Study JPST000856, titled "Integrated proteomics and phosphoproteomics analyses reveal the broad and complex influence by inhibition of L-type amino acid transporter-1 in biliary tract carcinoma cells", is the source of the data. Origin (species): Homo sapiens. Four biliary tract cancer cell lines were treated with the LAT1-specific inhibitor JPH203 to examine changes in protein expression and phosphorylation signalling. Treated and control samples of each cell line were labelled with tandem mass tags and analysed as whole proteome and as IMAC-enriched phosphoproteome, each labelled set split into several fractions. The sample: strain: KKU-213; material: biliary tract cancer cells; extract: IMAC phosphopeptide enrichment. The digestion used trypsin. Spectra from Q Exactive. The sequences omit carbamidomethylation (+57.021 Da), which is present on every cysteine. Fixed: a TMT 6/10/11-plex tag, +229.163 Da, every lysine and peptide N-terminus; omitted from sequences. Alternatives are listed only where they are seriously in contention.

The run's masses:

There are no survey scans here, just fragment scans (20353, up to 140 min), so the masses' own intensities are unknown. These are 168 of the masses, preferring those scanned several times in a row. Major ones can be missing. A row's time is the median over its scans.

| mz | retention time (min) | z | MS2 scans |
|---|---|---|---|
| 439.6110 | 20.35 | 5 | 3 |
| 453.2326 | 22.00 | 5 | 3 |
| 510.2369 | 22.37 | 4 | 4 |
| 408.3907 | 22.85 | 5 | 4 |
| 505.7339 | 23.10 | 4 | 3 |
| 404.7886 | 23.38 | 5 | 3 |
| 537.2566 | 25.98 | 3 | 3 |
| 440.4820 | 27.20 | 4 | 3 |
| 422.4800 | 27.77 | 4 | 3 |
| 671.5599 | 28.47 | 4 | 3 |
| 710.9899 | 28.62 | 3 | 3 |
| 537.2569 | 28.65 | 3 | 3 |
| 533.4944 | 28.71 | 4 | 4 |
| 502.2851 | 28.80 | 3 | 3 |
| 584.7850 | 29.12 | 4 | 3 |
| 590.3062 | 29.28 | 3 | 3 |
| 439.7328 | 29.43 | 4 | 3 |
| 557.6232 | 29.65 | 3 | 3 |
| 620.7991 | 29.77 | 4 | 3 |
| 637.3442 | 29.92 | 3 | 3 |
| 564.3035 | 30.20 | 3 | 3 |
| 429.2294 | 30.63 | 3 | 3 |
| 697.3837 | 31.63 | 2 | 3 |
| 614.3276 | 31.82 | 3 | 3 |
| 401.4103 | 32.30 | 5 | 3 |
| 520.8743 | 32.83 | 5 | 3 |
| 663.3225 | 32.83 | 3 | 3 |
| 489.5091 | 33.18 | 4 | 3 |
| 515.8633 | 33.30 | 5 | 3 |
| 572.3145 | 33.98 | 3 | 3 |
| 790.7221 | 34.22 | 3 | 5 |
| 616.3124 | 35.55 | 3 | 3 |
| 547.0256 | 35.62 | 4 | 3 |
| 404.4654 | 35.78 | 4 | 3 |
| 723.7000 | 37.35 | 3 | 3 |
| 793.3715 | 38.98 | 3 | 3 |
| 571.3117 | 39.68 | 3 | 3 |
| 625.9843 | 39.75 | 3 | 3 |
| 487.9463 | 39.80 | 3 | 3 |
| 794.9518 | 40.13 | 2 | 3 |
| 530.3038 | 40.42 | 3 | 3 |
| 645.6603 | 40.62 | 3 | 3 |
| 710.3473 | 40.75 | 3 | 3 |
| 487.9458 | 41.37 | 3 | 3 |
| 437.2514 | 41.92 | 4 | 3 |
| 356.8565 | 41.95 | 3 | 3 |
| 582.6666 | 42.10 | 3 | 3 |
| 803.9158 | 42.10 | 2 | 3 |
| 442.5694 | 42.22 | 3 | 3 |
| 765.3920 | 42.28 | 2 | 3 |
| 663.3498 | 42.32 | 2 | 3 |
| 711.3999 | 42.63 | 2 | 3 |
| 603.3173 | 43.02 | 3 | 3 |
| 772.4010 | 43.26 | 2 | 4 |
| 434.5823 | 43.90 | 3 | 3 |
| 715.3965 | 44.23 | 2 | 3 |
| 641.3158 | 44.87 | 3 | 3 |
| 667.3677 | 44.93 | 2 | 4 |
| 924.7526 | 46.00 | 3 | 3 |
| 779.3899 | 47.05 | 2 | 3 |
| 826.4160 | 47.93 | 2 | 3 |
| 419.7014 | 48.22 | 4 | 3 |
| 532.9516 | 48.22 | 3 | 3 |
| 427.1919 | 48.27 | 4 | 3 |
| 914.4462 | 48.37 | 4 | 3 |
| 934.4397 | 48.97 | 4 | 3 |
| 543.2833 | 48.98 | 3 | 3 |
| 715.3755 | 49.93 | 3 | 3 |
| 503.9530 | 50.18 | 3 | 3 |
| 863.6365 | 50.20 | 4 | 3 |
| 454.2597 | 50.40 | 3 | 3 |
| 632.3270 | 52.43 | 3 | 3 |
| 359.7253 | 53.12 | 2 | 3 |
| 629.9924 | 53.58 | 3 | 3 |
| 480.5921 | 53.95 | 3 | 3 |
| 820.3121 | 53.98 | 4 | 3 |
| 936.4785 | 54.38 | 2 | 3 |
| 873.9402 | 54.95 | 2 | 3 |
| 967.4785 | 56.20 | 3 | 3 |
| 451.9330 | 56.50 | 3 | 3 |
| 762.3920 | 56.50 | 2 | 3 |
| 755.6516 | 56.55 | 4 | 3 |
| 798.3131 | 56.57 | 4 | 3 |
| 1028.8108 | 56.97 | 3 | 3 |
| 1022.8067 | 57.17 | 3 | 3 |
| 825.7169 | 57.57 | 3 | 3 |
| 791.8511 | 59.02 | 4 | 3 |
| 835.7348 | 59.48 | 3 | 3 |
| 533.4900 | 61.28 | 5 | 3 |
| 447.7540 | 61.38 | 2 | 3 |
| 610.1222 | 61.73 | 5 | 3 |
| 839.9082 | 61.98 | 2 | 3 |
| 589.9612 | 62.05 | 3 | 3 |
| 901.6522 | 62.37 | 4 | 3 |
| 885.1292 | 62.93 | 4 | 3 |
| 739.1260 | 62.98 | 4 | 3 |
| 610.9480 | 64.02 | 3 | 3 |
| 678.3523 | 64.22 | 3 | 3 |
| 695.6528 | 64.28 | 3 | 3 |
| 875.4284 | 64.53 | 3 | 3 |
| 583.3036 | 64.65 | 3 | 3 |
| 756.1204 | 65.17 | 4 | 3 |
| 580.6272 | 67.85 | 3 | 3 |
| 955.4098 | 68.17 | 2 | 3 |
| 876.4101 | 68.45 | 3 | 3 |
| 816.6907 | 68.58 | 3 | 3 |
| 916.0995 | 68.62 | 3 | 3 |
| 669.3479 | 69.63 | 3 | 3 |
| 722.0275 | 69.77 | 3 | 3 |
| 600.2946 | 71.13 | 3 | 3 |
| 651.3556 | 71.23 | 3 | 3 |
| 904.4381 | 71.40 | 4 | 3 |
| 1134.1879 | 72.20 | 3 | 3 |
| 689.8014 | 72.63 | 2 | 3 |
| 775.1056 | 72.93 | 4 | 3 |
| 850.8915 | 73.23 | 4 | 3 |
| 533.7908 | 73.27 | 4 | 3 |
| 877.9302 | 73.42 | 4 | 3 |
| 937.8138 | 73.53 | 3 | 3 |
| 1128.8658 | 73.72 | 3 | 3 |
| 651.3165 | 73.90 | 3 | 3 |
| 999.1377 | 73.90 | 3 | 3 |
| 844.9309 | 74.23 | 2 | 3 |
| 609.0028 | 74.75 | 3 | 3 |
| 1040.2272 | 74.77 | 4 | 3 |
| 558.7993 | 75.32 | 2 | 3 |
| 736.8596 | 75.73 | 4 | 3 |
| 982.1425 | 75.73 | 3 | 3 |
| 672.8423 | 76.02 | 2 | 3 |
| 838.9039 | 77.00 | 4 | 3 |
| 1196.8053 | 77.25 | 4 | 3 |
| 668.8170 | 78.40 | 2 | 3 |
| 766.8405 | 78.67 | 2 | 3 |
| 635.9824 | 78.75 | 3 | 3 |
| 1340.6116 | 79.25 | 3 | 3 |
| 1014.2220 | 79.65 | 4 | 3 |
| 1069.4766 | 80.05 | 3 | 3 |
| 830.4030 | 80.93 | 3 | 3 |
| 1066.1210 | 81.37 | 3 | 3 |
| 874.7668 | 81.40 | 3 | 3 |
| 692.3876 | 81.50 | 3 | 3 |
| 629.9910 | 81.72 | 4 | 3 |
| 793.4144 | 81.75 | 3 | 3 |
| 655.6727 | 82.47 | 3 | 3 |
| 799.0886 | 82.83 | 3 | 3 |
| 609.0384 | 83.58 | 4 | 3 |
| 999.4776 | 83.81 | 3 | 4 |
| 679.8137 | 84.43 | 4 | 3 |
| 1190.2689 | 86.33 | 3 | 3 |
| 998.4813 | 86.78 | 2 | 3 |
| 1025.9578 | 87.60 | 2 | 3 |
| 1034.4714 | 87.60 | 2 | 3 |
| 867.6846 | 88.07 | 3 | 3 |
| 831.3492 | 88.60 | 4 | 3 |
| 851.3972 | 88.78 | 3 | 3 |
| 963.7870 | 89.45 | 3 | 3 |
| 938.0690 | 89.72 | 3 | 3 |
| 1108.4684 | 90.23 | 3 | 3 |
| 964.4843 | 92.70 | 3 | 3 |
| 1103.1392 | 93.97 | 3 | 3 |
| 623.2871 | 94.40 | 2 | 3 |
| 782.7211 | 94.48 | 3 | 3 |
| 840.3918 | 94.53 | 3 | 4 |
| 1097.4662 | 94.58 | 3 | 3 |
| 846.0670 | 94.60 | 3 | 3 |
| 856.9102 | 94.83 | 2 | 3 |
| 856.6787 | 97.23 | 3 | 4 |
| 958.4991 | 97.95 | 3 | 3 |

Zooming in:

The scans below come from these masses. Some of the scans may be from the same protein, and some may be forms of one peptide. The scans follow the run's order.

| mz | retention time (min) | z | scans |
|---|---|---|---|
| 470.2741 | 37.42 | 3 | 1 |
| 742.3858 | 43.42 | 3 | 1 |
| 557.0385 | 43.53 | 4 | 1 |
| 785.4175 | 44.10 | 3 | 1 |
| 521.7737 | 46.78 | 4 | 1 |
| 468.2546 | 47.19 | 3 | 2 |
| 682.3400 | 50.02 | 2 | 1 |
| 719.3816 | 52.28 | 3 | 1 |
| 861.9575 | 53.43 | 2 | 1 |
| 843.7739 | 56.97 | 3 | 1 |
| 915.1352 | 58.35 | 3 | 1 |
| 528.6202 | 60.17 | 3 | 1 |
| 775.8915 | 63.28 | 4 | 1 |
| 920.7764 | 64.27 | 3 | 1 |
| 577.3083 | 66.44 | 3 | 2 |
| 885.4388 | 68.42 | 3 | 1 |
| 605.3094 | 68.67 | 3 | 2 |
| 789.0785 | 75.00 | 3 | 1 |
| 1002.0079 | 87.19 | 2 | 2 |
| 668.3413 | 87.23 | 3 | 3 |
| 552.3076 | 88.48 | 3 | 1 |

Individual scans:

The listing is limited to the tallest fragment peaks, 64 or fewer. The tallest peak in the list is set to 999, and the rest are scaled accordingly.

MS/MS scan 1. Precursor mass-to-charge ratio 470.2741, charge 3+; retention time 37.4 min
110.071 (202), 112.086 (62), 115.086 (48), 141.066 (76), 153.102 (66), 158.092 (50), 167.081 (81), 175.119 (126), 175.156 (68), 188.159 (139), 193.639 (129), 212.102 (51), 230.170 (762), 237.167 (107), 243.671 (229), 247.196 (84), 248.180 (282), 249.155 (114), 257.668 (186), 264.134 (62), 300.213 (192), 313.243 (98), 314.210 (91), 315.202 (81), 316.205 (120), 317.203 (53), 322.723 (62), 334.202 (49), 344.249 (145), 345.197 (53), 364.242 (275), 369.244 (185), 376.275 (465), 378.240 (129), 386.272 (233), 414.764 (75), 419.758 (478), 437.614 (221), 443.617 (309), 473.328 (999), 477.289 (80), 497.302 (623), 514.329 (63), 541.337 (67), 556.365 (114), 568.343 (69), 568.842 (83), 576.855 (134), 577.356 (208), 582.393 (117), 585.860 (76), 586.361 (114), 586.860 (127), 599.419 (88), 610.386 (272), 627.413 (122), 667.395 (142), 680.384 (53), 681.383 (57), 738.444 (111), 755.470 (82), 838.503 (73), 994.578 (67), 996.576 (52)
Matches:
- RQLQT(ph)PK (0.99)
Protein: Proliferation marker protein Ki-67 (MKI67, P46013)
Fragment matches: 112.086 = immonium R-NH3, 193.639 = b1++, 230.170 = tag ion, 237.167 = y2++, 249.155 = b2-NH3++, 257.668 = b2++, 314.210 = b3++, 376.275 = y1, 378.240 = b4++, 386.272 = b1, 419.758 = b5-H3PO4++, 437.614 = precursor-H3PO4+++, 473.328 = y2, 497.302 = b2-NH3, 514.329 = b2, 556.365 = y3-H3PO4, 599.419 = a3, 610.386 = b3-NH3, 627.413 = b3, 738.444 = b4-NH3, 755.470 = b4, 838.503 = b5-H3PO4

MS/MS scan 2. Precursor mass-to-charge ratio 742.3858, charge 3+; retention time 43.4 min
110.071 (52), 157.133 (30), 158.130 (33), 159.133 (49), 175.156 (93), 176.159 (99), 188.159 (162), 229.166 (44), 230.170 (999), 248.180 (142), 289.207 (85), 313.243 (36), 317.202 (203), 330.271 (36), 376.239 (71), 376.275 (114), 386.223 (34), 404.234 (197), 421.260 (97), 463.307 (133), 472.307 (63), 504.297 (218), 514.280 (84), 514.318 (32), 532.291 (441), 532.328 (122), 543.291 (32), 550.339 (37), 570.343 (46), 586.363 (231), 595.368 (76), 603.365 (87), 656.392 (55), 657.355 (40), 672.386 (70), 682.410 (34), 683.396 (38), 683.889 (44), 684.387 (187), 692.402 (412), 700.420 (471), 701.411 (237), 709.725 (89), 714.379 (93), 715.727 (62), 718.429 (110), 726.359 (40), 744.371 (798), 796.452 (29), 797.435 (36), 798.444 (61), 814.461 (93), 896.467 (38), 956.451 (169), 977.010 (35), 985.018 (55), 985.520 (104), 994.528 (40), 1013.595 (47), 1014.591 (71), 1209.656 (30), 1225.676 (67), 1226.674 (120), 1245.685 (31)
Matches:
- SSQPDPDKNPAS(ph)SK (0.98)
Protein: Proliferation marker protein Ki-67 (MKI67, P46013)
Fragment matches: 230.170 = tag ion, 289.207 = a1, 317.202 = b1, 376.239 = a2, 376.275 = y1, 386.223 = b2-H2O, 404.234 = b2, 463.307 = y2, 472.307 = internal KN, 504.297 = a3, 514.280 = b3-H2O, 532.291 = b3, 532.328 = y3-H3PO4, 570.343 = internal PDK, 586.363 = y7-H3PO4++, 603.365 = y4-H3PO4, 657.355 = b8++, 684.387 = internal PDKN, 692.402 = y9-H3PO4++, 700.420 = y5-H3PO4, 709.725 = precursor-H3PO4+++, 714.379 = b9++, 726.359 = b5-H2O, 744.371 = b5, 798.444 = y11-H3PO4++, 814.461 = y6-H3PO4, 896.467 = internal PDPDKN, 956.451 = b7

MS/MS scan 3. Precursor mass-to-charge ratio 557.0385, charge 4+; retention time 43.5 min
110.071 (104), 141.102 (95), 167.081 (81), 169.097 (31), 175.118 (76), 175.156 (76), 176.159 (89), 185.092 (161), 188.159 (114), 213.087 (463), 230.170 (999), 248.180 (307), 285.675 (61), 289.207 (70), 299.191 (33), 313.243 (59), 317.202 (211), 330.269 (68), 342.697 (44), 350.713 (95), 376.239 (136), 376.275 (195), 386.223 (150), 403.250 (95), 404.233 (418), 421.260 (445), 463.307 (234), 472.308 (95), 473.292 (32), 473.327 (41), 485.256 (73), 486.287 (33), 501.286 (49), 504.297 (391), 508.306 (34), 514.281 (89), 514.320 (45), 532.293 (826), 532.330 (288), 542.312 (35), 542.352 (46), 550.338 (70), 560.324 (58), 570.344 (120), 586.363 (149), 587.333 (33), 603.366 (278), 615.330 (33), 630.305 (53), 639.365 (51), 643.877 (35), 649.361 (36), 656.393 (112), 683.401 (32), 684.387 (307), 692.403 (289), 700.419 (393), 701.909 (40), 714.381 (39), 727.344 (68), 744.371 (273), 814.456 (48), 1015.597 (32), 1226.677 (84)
Same neutral mass as scan 2, at another charge and at about the same time. Shared peaks include that scan's b1, b2, b3, b5, b9++, y1 and y2.
Matches:
- SSQPDPDKNPAS(ph)SK (0.98)
Protein: Proliferation marker protein Ki-67 (MKI67, P46013)
Fragment matches: 141.102 = internal PA-CO, 169.097 = internal PA, 185.092 = internal PD-CO, 213.087 = internal PD, 230.170 = tag ion, 289.207 = a1, 317.202 = b1, 350.713 = y5-H3PO4++, 376.239 = a2, 376.275 = y1, 386.223 = b2-H2O, 404.233 = b2, 463.307 = y2, 472.308 = internal KN, 473.292 = internal DK, 504.297 = a3, 514.281 = b3-H2O, 532.293 = b3, 532.330 = y3-H3PO4, 570.344 = internal PDK, 586.363 = y7-H3PO4++, 587.333 = internal DKN, 603.366 = y4-H3PO4, 630.305 = y3, 643.877 = y8-H3PO4++, 684.387 = internal PDKN, 692.403 = y9-H3PO4++, 700.419 = y5-H3PO4, 714.381 = b9++, 727.344 = b5-NH3, 744.371 = b5, 814.456 = y6-H3PO4

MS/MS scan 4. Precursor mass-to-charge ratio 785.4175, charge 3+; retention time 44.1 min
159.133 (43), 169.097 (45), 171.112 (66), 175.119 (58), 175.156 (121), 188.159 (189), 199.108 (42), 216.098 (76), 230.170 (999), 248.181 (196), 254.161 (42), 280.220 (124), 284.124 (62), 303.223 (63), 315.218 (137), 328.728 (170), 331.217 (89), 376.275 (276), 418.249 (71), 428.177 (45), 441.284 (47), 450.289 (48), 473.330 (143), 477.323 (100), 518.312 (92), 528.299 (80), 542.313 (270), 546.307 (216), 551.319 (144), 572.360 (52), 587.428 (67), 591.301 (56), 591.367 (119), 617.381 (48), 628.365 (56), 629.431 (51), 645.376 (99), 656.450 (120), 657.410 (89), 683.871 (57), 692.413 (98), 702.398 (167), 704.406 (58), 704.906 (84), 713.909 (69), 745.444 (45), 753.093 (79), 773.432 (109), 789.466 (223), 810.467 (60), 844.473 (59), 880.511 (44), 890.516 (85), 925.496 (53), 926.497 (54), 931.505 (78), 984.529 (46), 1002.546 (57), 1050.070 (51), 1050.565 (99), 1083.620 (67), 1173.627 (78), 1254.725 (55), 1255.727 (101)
Matches:
- KS(ph)PQSDPADTPTNTK (0.99)
Protein: Proliferation marker protein Ki-67 (MKI67, P46013)
Fragment matches: 230.170 = tag ion, 284.124 = internal DPA, 328.728 = b2-H3PO4++, 376.275 = y1, 428.177 = internal PQSD, 441.284 = b4-H3PO4++, 477.323 = y2, 542.313 = b6-H3PO4++, 587.428 = b1, 591.301 = b6++, 591.367 = y3, 656.450 = b2-H3PO4, 683.871 = b9-H3PO4++, 692.413 = y4, 789.466 = y5, 890.516 = y6, 1083.620 = b6-H3PO4, 1173.627 = y9

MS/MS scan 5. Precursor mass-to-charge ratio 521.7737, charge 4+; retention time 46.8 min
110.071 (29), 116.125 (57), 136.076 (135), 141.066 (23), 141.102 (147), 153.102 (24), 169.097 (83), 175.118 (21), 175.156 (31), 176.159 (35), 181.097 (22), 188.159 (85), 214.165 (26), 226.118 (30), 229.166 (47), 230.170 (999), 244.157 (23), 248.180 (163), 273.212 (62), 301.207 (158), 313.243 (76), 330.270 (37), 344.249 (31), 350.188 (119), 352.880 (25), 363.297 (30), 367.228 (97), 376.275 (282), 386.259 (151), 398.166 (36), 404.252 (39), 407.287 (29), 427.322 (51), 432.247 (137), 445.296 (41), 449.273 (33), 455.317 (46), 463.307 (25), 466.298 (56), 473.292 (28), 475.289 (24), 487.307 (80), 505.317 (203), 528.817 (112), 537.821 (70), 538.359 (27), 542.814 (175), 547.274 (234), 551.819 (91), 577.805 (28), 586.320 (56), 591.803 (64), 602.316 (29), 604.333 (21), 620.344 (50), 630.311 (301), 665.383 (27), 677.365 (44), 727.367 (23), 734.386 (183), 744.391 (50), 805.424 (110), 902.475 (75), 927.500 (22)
Matches:
- AMDT(ph)PKPAGGDEK (0.99)
Protein: Proliferation marker protein Ki-67 (MKI67, P46013)
Fragment matches: 226.118 = internal PAG, 230.170 = tag ion, 244.157 = y2-H2O++, 273.212 = a1, 301.207 = b1, 376.275 = y1, 398.166 = internal PAGGD, 404.252 = a2, 432.247 = b2, 487.307 = y2-H2O, 505.317 = y2, 542.814 = b6-H3PO4++, 547.274 = b3, 591.803 = b6++, 620.344 = y3, 630.311 = b4-H3PO4, 677.365 = y4, 727.367 = b5-H3PO4, 734.386 = y5, 805.424 = y6, 902.475 = y7

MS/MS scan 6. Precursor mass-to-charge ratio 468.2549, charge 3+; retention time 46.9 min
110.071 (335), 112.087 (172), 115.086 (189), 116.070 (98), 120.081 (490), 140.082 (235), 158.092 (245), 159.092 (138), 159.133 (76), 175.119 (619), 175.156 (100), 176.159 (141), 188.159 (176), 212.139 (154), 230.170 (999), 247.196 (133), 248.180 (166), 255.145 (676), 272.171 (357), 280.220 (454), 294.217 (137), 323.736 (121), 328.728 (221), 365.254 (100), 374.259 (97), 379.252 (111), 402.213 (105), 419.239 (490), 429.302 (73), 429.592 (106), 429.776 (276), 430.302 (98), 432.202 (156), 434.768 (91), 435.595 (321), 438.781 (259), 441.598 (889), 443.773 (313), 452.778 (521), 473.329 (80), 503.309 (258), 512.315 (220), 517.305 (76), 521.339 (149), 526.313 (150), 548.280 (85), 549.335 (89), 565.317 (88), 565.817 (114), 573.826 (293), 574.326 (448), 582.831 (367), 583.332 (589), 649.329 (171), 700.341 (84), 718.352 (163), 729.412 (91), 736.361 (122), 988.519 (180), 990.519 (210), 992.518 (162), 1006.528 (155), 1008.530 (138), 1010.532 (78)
Matches:
- KS(ph)TEFPR (0.99)
Protein: Proliferation marker protein Ki-67 (MKI67, P46013)
Fragment matches: 112.087 = immonium R-NH3, 120.081 = immonium F, 158.092 = y1-NH3, 175.119 = y1, 230.170 = tag ion, 255.145 = y2-NH3, 272.171 = y2, 294.217 = b1++, 328.728 = b2-H3PO4++, 379.252 = b3-H3PO4++, 402.213 = y3-NH3, 419.239 = y3, 435.595 = precursor-H3PO4+++, 443.773 = b4-H3PO4++, 517.305 = b5-H3PO4++, 548.280 = y4, 649.329 = y5, 718.352 = y6-H3PO4

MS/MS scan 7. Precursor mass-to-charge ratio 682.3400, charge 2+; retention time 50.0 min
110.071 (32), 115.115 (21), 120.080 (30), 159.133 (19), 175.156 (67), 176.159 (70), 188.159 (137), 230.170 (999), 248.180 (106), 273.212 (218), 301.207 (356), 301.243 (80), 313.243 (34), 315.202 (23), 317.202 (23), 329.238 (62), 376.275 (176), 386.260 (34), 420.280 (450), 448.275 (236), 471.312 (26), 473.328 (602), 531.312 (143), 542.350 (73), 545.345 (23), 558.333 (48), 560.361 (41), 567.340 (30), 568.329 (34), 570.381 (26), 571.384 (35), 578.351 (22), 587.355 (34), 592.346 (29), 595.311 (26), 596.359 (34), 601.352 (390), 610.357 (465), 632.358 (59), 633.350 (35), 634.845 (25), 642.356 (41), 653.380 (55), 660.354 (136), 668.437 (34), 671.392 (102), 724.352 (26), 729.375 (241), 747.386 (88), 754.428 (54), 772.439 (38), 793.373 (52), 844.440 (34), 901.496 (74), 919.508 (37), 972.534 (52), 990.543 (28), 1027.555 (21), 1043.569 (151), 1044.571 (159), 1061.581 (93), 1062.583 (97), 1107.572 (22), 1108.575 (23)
Matches:
- AFM(ox)ES(ph)PK (0.99)
Protein: Proliferation marker protein Ki-67 (MKI67, P46013)
Fragment matches: 120.080 = immonium F, 230.170 = tag ion, 273.212 = a1, 301.207 = b1, 376.275 = y1, 420.280 = a2, 448.275 = b2, 473.328 = y2, 531.312 = b3-CH4SO, 542.350 = y3-H3PO4, 595.311 = b3, 633.350 = precursor-H3PO4++, 660.354 = b4-CH4SO, 671.392 = y4-H3PO4, 724.352 = b4, 793.373 = b5-H3PO4

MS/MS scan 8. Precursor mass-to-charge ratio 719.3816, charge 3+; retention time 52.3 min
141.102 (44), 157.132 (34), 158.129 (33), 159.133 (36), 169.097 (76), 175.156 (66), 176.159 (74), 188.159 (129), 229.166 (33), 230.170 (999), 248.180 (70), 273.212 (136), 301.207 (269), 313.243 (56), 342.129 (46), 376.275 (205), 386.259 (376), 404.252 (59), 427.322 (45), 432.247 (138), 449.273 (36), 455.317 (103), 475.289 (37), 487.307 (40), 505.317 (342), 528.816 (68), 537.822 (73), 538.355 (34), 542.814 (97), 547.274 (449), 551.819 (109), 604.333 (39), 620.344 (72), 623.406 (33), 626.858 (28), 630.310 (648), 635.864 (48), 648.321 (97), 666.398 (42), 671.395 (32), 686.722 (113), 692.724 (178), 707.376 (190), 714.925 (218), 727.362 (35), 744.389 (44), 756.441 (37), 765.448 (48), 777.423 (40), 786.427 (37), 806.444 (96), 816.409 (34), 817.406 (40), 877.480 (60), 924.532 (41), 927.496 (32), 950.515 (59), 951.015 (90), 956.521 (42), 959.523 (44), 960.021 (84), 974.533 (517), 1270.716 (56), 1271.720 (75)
Matches:
- AMDT(ph)PKPAVSDEK (0.99)
Protein: Proliferation marker protein Ki-67 (MKI67, P46013)
Fragment matches: 141.102 = internal PA-CO, 169.097 = internal PA, 230.170 = tag ion, 273.212 = a1, 301.207 = b1, 376.275 = y1, 404.252 = a2, 427.322 = internal PK-CO, 432.247 = b2, 455.317 = internal PK, 487.307 = y2-H2O, 505.317 = y2, 542.814 = b6-H3PO4++, 547.274 = b3, 620.344 = y3, 623.406 = internal PKPA, 626.858 = b8-H3PO4++, 630.310 = b4-H3PO4, 666.398 = y8++, 686.722 = precursor-H3PO4+++, 707.376 = y4, 714.925 = y9++, 727.362 = b5-H3PO4, 756.441 = y10-H3PO4++, 777.423 = b11-H3PO4++, 806.444 = y5, 817.406 = b11-H2O++, 877.480 = y6, 956.521 = y7-H2O, 974.533 = y7

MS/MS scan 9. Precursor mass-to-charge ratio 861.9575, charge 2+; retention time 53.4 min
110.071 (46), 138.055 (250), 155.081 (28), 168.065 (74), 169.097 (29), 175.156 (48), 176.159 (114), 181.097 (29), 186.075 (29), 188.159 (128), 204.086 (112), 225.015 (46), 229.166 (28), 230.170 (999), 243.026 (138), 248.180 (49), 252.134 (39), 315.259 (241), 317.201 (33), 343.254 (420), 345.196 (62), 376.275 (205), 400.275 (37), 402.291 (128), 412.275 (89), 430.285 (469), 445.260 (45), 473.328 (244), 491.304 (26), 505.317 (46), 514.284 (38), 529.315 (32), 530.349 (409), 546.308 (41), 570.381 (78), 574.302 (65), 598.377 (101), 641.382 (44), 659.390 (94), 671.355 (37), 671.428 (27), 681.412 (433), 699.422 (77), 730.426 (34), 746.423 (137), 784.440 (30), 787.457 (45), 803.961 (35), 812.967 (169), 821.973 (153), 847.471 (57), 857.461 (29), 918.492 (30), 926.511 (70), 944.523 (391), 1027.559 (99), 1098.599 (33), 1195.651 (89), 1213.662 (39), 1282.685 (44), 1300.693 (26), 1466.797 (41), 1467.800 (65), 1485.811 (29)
Matches:
- LSPAT(ph)PTSEGPK (0.99)
Protein: Zinc finger protein 687 (ZNF687, Q8N1G0)
Fragment matches: 155.081 = internal GP, 169.097 = internal PA, 230.170 = tag ion, 315.259 = a1, 343.254 = b1, 376.275 = y1, 402.291 = a2, 412.275 = b2-H2O, 430.285 = b2, 473.328 = y2, 514.284 = y8-H3PO4++, 530.349 = y3, 570.381 = a4, 598.377 = b4, 641.382 = y4-H2O, 659.390 = y4, 681.412 = b5-H3PO4, 746.423 = y5, 812.967 = precursor-H3PO4++, 847.471 = y6, 926.511 = y7-H2O, 944.523 = y7, 1027.559 = y8-H3PO4, 1098.599 = y9-H3PO4, 1195.651 = y10-H3PO4, 1282.685 = y11-H3PO4

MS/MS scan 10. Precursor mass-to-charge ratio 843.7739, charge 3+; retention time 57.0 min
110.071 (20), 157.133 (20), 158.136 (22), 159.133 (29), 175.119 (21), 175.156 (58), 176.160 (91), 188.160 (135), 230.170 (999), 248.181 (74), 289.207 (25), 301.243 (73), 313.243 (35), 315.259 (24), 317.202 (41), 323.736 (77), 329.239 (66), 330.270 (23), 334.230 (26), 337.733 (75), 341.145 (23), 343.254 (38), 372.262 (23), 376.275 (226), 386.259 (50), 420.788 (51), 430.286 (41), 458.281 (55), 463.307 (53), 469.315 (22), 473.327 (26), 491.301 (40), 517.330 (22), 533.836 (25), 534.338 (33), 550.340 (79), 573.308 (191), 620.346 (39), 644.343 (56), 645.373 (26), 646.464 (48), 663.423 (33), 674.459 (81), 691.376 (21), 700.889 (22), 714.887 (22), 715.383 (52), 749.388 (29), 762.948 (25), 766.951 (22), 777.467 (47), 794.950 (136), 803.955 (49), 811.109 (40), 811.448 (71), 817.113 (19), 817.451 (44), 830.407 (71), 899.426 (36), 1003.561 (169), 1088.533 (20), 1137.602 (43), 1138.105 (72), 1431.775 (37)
Matches:
- VEDAADS(ph)ATKPENLSSK (0.90)
- VEDAADSAT(ph)KPENLSSK (0.10)
The fragments leave the site open.
Protein: Proliferation marker protein Ki-67 (MKI67, P46013)
Fragment matches (top candidate): 230.170 = tag ion, 301.243 = a1, 329.239 = b1, 341.145 = internal PEN, 376.275 = y1, 430.286 = a2, 458.281 = b2, 463.307 = y2, 550.340 = y3, 573.308 = b3, 644.343 = b4, 663.423 = y4, 714.887 = b10-H3PO4++, 715.383 = b5, 766.951 = y10++, 777.467 = y5, 811.109 = precursor-H3PO4+++, 811.448 = precursor-H3PO4+++ isotope, 830.407 = b6, 899.426 = b7-H3PO4, 1003.561 = y7

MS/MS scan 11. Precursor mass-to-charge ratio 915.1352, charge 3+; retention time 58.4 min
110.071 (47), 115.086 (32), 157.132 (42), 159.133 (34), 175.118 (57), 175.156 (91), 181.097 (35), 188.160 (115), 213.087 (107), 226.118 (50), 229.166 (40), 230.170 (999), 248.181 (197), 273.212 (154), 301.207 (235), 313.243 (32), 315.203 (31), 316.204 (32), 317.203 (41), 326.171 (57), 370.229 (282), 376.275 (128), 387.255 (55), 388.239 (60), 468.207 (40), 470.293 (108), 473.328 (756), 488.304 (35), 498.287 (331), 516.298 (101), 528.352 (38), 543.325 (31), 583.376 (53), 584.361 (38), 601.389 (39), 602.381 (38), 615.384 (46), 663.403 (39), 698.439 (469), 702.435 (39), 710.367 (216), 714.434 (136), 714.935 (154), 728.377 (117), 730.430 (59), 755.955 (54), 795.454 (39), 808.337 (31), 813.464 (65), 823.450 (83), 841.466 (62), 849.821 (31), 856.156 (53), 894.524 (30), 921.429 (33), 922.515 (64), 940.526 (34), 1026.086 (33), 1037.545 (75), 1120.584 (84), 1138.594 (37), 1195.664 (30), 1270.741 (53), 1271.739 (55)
Matches:
- AS(ph)QPDLVDT(ph)PTSSKPQPK (0.98)
Protein: Proliferation marker protein Ki-67 (MKI67, P46013)
Fragment matches: 213.087 = internal PD, 226.118 = internal QP, 230.170 = tag ion, 273.212 = a1, 301.207 = b1, 326.171 = internal PDL, 370.229 = b2-H3PO4, 376.275 = y1, 468.207 = b2, 473.328 = y2, 498.287 = b3-H3PO4, 528.352 = y5++, 583.376 = y3-H2O, 584.361 = y3-NH3, 601.389 = y3, 615.384 = y7++, 698.439 = y4, 710.367 = b5-H3PO4, 714.434 = y9++, 714.935 = y9++ isotope, 730.430 = internal PTSSK, 755.955 = y10-H3PO4++, 808.337 = b5, 813.464 = y11-H3PO4++, 823.450 = b6-H3PO4, 921.429 = b6, 922.515 = b7-H3PO4, 1037.545 = b8-H3PO4, 1138.594 = y16++

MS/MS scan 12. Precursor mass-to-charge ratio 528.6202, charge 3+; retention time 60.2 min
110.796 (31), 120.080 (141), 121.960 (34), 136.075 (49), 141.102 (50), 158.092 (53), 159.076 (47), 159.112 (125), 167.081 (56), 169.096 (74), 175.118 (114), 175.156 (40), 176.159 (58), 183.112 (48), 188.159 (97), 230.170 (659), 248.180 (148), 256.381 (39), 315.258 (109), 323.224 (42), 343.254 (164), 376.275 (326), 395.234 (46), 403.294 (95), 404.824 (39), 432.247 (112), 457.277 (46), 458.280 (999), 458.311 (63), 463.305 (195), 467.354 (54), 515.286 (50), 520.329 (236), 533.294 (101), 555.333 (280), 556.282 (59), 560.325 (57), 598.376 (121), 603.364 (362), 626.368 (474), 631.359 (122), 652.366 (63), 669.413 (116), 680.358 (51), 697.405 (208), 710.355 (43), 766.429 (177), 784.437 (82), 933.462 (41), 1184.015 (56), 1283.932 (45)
Matches:
- LDPAASVT(ph)GSK (0.98)
Protein: Proliferation marker protein Ki-67 (MKI67, P46013)
Fragment matches: 141.102 = internal PA-CO, 159.076 = internal AS, 169.096 = internal PA, 230.170 = tag ion, 315.258 = a1, 343.254 = b1, 376.275 = y1, 395.234 = y6-H3PO4++, 458.280 = b2, 463.305 = y2, 520.329 = y3, 555.333 = b3, 598.376 = a4, 603.364 = y4-H3PO4, 626.368 = b4, 669.413 = a5, 697.405 = b5, 766.429 = b6-H2O, 784.437 = b6

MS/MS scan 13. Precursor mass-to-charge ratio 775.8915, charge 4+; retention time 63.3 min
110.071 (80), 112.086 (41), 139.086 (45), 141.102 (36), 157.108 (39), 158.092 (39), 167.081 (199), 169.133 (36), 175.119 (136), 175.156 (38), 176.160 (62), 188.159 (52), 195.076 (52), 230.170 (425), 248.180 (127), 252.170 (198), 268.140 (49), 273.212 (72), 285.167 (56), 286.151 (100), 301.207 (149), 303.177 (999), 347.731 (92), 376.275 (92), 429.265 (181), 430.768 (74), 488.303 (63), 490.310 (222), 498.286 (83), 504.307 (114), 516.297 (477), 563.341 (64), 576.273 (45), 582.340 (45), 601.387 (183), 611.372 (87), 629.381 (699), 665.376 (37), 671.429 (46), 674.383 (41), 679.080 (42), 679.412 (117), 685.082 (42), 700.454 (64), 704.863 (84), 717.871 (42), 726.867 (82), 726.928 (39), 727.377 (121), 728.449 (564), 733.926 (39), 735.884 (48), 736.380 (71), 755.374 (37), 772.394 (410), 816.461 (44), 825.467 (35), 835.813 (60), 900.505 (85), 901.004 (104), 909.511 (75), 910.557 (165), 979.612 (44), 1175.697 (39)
Matches:
- AQSLVIS(ph)PPAPS(ph)PRKT(ph)PVASDQR (0.98)
Protein: Proliferation marker protein Ki-67 (MKI67, P46013)
Fragment matches: 112.086 = immonium R-NH3, 157.108 = y1-H2O, 158.092 = y1-NH3, 175.119 = y1, 230.170 = tag ion, 273.212 = a1, 285.167 = y2-H2O, 286.151 = y2-NH3, 301.207 = b1, 303.177 = y2, 429.265 = b2, 488.303 = a3, 498.286 = b3-H2O, 516.297 = b3, 576.273 = y5, 601.387 = a4, 611.372 = b4-H2O, 629.381 = b4, 700.454 = a5, 728.449 = b5, 755.374 = y7-NH3, 772.394 = y7, 910.557 = b7-H3PO4, 1175.697 = b10-H3PO4

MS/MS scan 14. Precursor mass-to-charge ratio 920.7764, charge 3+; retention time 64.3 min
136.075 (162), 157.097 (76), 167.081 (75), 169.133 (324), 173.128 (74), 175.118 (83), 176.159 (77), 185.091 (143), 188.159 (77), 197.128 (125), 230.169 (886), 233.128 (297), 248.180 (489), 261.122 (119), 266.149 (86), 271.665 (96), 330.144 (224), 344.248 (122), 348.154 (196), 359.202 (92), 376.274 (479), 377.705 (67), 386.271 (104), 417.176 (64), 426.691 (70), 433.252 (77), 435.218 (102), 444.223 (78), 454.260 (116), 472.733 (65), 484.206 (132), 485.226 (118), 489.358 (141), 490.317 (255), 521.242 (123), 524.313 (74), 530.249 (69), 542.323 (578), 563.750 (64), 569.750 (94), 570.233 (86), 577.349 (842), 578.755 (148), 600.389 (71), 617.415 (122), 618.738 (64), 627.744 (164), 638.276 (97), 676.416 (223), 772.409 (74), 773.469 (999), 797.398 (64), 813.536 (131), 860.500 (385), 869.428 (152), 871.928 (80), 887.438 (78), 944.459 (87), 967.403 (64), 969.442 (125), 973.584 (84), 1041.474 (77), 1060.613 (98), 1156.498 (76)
Matches:
- RSSPDDGNDVS(ph)PYSLSPVSNK at M+1 (0.50)
- RSSPDDGN(deam)DVS(ph)PYSLSPVSNK (0.30)
- RSSPDDGNDVSPY(ph)SLSPVSNK at M+1 (0.10)
Protein: Fizzy-related protein homolog (FZR1, Q9UM11)
Fragment matches (top candidate): 136.075 = immonium Y, 157.097 = internal SP-CO, 167.081 = internal SP-H2O, 169.133 = internal PV-CO, 185.091 = internal SP, 197.128 = internal PV, 230.169 = tag ion, 233.128 = internal PY-CO, 261.122 = internal PY, 271.665 = b3-H2O++, 330.144 = internal PYS-H2O, 348.154 = internal PYS, 376.274 = y1, 377.705 = b5-H2O++, 386.271 = b1, 435.218 = b6-H2O++, 444.223 = b6++, 472.733 = b7++, 490.317 = y2, 521.242 = b8-NH3++, 542.323 = b3-H2O, 577.349 = y3, 578.755 = b9-NH3++, 676.416 = y4, 772.409 = b5, 773.469 = y5, 860.500 = y6, 869.428 = b6-H2O, 887.438 = b6, 944.459 = b7, 973.584 = y7, 1041.474 = b8-NH3, 1060.613 = y8, 1156.498 = b9-NH3

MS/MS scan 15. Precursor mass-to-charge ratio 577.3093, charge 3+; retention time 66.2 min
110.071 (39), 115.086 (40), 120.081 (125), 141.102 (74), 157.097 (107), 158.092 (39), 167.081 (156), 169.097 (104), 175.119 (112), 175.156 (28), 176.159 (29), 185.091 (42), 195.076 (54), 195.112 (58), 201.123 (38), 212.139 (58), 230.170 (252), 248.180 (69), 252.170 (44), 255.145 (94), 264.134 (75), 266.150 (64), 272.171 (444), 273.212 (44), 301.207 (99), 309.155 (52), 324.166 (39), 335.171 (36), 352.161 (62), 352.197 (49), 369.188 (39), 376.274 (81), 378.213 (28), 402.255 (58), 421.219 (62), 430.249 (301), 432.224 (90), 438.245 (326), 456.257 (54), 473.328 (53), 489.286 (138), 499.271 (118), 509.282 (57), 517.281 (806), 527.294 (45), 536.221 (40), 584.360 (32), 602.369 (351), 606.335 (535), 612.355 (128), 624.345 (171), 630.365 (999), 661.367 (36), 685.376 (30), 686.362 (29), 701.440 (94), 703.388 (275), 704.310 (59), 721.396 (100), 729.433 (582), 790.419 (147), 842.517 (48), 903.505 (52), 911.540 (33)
Matches:
- AQ(deam)S(ph)LVISPPAPSPR (0.75)
- anything else (0.25)
Protein: Proliferation marker protein Ki-67 (MKI67, P46013), if the peptide is right
Fragment matches: 158.092 = y1-NH3, 175.119 = y1, 230.170 = tag ion, 255.145 = y2-NH3, 266.150 = internal PPA, 272.171 = y2, 273.212 = a1, 301.207 = b1, 352.197 = y7-H2O++, 402.255 = a2, 430.249 = b2, 438.245 = y4-H2O, 456.257 = y4, 499.271 = b3-H3PO4, 509.282 = y5-H2O, 527.294 = y5, 606.335 = y6-H2O, 612.355 = b4-H3PO4, 624.345 = y6, 703.388 = y7-H2O, 721.396 = y7, 790.419 = y8-H2O, 903.505 = y9-H2O, 911.540 = b7-H3PO4

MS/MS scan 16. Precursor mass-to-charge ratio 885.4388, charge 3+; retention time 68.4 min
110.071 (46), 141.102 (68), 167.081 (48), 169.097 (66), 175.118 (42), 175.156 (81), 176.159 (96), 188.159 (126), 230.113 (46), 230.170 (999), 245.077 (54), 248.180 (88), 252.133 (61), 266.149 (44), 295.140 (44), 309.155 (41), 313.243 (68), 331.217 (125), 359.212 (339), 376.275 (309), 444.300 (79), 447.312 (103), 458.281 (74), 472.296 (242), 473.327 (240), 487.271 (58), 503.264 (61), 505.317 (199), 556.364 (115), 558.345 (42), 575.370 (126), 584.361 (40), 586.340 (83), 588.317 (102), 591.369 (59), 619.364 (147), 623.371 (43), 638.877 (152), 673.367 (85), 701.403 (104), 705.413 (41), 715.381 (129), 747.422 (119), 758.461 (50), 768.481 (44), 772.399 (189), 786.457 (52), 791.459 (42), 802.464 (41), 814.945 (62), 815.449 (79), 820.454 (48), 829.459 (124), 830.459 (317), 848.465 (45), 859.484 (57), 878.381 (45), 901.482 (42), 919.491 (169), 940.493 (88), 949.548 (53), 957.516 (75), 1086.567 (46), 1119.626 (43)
Matches:
- ELFQT(ph)PGT(ph)DKPTTDEK (0.99)
Protein: Proliferation marker protein Ki-67 (MKI67, P46013)
Fragment matches: 230.170 = tag ion, 331.217 = a1, 359.212 = b1, 376.275 = y1, 444.300 = a2, 472.296 = b2, 505.317 = y2, 556.364 = internal KPT, 591.369 = a3, 619.364 = b3, 638.877 = y7++, 747.422 = b4, 814.945 = y11-H3PO4++, 815.449 = y11-H3PO4++ isotope, 830.459 = b5-H3PO4, 901.482 = y6-H2O, 919.491 = y6

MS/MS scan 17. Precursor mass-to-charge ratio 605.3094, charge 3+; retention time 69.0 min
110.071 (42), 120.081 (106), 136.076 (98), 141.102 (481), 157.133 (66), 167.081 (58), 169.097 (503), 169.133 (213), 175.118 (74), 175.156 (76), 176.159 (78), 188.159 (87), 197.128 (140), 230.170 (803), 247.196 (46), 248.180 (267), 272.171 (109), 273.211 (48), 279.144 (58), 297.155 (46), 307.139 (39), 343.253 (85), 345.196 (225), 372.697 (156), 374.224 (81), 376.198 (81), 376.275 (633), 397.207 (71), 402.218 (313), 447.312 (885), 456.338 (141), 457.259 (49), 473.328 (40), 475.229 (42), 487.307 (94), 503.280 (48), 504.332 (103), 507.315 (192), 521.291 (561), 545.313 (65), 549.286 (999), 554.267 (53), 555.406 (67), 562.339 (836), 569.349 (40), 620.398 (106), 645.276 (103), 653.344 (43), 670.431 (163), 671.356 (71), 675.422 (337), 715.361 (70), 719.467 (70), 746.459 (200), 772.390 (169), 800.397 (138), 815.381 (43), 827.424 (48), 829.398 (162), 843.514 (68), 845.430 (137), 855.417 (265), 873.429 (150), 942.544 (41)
Matches: unknown

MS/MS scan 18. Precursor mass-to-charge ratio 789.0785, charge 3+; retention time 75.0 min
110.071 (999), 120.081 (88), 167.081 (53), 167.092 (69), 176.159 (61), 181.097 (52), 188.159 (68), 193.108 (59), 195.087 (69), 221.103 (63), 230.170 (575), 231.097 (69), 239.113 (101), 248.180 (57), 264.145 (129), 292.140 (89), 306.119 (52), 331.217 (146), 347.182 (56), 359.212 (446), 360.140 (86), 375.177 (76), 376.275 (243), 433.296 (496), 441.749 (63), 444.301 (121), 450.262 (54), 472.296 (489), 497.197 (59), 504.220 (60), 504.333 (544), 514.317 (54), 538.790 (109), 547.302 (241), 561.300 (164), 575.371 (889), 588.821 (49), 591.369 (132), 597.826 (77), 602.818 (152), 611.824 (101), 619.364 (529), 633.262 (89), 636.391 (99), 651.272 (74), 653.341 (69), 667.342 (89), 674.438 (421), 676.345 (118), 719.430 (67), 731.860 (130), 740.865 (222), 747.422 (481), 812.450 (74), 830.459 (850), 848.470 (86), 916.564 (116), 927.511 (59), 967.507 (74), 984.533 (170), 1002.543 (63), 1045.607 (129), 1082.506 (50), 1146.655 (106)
Matches:
- ELFQT(ph)PGHTEELVAAGK (0.95)
Protein: Proliferation marker protein Ki-67 (MKI67, P46013)
Fragment matches: 110.071 = immonium H, 120.081 = immonium F, 167.092 = internal GH-CO, 195.087 = internal GH, 221.103 = internal HT-H2O, 230.170 = tag ion, 231.097 = internal TE, 239.113 = internal HT, 292.140 = internal PGH, 331.217 = a1, 359.212 = b1, 360.140 = internal TEE, 376.275 = y1, 433.296 = y2, 444.301 = a2, 472.296 = b2, 497.197 = internal HTEE, 504.333 = y3, 561.300 = b8-H3PO4++, 575.371 = y4, 591.369 = a3, 611.824 = b9-H3PO4++, 619.364 = b3, 651.272 = internal PGHTEE, 674.438 = y5, 676.345 = b10-H3PO4++, 719.430 = a4, 740.865 = b11-H3PO4++, 747.422 = b4, 830.459 = b5-H3PO4, 916.564 = y7, 927.511 = b6-H3PO4, 984.533 = b7-H3PO4, 1045.607 = y8, 1082.506 = b7, 1146.655 = y9

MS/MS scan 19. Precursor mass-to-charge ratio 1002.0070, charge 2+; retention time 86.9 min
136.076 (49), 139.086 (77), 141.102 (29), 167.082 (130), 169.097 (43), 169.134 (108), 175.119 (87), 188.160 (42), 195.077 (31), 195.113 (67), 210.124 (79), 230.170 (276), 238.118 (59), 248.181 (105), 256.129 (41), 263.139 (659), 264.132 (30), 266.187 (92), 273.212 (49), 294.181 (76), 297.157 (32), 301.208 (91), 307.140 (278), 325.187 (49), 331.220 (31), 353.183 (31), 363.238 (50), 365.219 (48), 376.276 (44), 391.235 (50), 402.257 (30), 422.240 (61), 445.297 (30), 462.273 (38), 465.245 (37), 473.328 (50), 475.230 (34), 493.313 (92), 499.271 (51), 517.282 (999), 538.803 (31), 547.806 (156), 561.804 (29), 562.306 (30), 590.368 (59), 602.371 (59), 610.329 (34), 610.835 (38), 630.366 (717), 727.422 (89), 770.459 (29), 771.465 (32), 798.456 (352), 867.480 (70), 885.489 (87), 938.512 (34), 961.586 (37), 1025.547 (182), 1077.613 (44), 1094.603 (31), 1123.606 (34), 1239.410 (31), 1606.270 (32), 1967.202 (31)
Matches:
- ATDIPASAS(ph)PPPVAGVPF (0.99)
Protein: Zinc finger protein 687 (ZNF687, Q8N1G0)
Fragment matches: 141.102 = internal PA-CO, 169.097 = internal PA, 195.113 = internal PP, 230.170 = tag ion, 238.118 = internal PAS-H2O, 256.129 = internal PAS, 263.139 = y2, 273.212 = a1, 294.181 = internal PPV, 301.208 = b1, 325.187 = internal PVAG, 365.219 = internal PPVA, 391.235 = internal PPPV, 402.257 = b2, 422.240 = internal PPVAG, 462.273 = internal PPPVA, 499.271 = b3-H2O, 517.282 = b3, 602.371 = a4, 630.366 = b4, 727.422 = b5, 770.459 = a6, 798.456 = b6, 867.480 = b7-H2O, 885.489 = b7, 938.512 = b8-H2O, 1025.547 = b9-H3PO4

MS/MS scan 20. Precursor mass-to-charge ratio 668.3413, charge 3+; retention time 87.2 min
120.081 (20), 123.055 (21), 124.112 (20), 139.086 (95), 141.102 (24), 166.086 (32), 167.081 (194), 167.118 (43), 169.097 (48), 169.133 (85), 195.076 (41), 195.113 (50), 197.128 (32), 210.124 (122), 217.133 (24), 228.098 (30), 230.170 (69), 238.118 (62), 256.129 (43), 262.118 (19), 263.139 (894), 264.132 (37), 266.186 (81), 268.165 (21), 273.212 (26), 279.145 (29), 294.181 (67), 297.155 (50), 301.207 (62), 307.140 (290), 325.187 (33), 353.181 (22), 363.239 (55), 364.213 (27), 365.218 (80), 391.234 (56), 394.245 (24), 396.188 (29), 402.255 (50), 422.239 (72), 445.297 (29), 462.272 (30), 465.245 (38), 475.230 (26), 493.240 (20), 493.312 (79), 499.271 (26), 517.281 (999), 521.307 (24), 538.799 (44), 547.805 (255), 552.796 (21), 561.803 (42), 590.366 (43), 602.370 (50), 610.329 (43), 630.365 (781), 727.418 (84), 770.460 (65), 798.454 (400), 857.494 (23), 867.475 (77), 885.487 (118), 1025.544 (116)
Same neutral mass as scan 19, at another charge and at about the same time. Shared peaks include scan 19's b1, b2, b3, b4, b5, b6, b7 and y2.
Matches:
- ATDIPASAS(ph)PPPVAGVPF (0.99)
Protein: Zinc finger protein 687 (ZNF687, Q8N1G0)
Fragment matches: 120.081 = immonium F, 141.102 = internal PA-CO, 166.086 = y1, 167.118 = internal PP-CO, 169.097 = internal PA, 169.133 = internal PV-CO, 195.113 = internal PP, 197.128 = internal PV, 230.170 = tag ion, 238.118 = internal PAS-H2O, 256.129 = internal PAS, 263.139 = y2, 268.165 = internal PVA, 273.212 = a1, 294.181 = internal PPV, 301.207 = b1, 325.187 = internal PVAG, 365.218 = internal PPVA, 391.234 = internal PPPV, 402.255 = b2, 422.239 = internal PPVAG, 462.272 = internal PPPVA, 499.271 = b3-H2O, 517.281 = b3, 521.307 = internal PPVAGV, 602.370 = a4, 630.365 = b4, 727.418 = b5, 770.460 = a6, 798.454 = b6, 857.494 = a7, 867.475 = b7-H2O, 885.487 = b7, 1025.544 = b9-H3PO4

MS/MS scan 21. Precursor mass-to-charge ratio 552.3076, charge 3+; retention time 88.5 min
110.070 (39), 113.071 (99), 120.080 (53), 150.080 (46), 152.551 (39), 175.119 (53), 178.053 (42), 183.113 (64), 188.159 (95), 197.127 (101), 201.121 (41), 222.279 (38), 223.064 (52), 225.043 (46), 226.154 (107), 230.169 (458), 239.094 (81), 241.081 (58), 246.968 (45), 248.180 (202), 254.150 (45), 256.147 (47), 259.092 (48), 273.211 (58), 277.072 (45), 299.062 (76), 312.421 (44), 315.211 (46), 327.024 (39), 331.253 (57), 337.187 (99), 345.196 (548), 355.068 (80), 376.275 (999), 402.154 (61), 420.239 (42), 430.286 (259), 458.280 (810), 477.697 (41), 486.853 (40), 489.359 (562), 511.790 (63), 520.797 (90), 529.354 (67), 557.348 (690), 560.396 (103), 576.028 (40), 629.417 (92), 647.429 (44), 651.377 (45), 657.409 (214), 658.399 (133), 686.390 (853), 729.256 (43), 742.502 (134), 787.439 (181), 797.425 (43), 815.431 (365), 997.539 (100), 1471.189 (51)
Matches:
- DIVEELS(ph)ALK (0.99)
Protein: Proliferation marker protein Ki-67 (MKI67, P46013)
Fragment matches: 230.169 = tag ion, 241.081 = internal EE-H2O, 259.092 = internal EE, 315.211 = y4-H3PO4++, 345.196 = b1, 376.275 = y1, 430.286 = a2, 458.280 = b2, 489.359 = y2, 529.354 = a3, 557.348 = b3, 560.396 = y3, 629.417 = y4-H3PO4, 658.399 = a4, 686.390 = b4, 742.502 = y5-H3PO4, 787.439 = a5, 797.425 = b5-H2O, 815.431 = b5, 997.539 = b7-H3PO4

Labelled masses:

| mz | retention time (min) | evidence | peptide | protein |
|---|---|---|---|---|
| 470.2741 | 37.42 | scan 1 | RQLQT(ph)PK | MKI67 |
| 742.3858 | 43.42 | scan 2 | SSQPDPDKNPAS(ph)SK | MKI67 |
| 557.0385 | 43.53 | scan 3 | SSQPDPDKNPAS(ph)SK | MKI67 |
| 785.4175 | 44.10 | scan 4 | KS(ph)PQSDPADTPTNTK | MKI67 |
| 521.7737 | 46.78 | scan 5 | AMDT(ph)PKPAGGDEK | MKI67 |
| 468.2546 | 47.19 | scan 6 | KS(ph)TEFPR | MKI67 |
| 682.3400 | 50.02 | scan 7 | AFM(ox)ES(ph)PK | MKI67 |
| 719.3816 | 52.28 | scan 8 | AMDT(ph)PKPAVSDEK | MKI67 |
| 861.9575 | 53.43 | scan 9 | LSPAT(ph)PTSEGPK | ZNF687 |
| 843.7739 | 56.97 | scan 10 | VEDAADS(ph)ATKPENLSSK (site uncertain) | MKI67 |
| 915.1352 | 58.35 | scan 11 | AS(ph)QPDLVDT(ph)PTSSKPQPK | MKI67 |
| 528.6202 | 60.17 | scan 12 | LDPAASVT(ph)GSK | MKI67 |
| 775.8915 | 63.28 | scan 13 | AQSLVIS(ph)PPAPS(ph)PRKT(ph)PVASDQR | MKI67 |
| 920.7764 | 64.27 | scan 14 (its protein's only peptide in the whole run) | RSSPDDGNDVS(ph)PYSLSPVSNK at M+1 (modification uncertain) | FZR1 (rests on one peptide) |
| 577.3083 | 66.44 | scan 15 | AQ(deam)S(ph)LVISPPAPSPR (uncertain) | MKI67, if the peptide is right |
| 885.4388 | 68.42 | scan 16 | ELFQT(ph)PGT(ph)DKPTTDEK | MKI67 |
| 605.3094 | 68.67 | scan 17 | unknown | - |
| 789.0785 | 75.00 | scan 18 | ELFQT(ph)PGHTEELVAAGK | MKI67 |
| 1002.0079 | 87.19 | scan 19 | ATDIPASAS(ph)PPPVAGVPF | ZNF687 |
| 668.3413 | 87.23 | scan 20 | ATDIPASAS(ph)PPPVAGVPF | ZNF687 |
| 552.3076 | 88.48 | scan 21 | DIVEELS(ph)ALK | MKI67 |

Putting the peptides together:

- Scans 1, 2, 3, 4, 5, 6, 7, 8, 10, 11, 12, 13, 16, 18 and 21: 14 peptides of Proliferation marker protein Ki-67 (MKI67, P46013). These scans cover residues 107-113, 405-421, 573-595, 1209-1215, 1229-1245, 1442-1452, 1617-1630, 1675-1681, 1739-1756, 1860-1874, 2129-2138, 2265-2277, 2321-2336 and 2386-2398 of its 3256 residues. Scan 15 may belong here too.
- Scans 9, 19 and 20: 2 peptides of Zinc finger protein 687 (ZNF687, Q8N1G0). These scans cover residues 245-262 and 373-384 of its 1237 residues.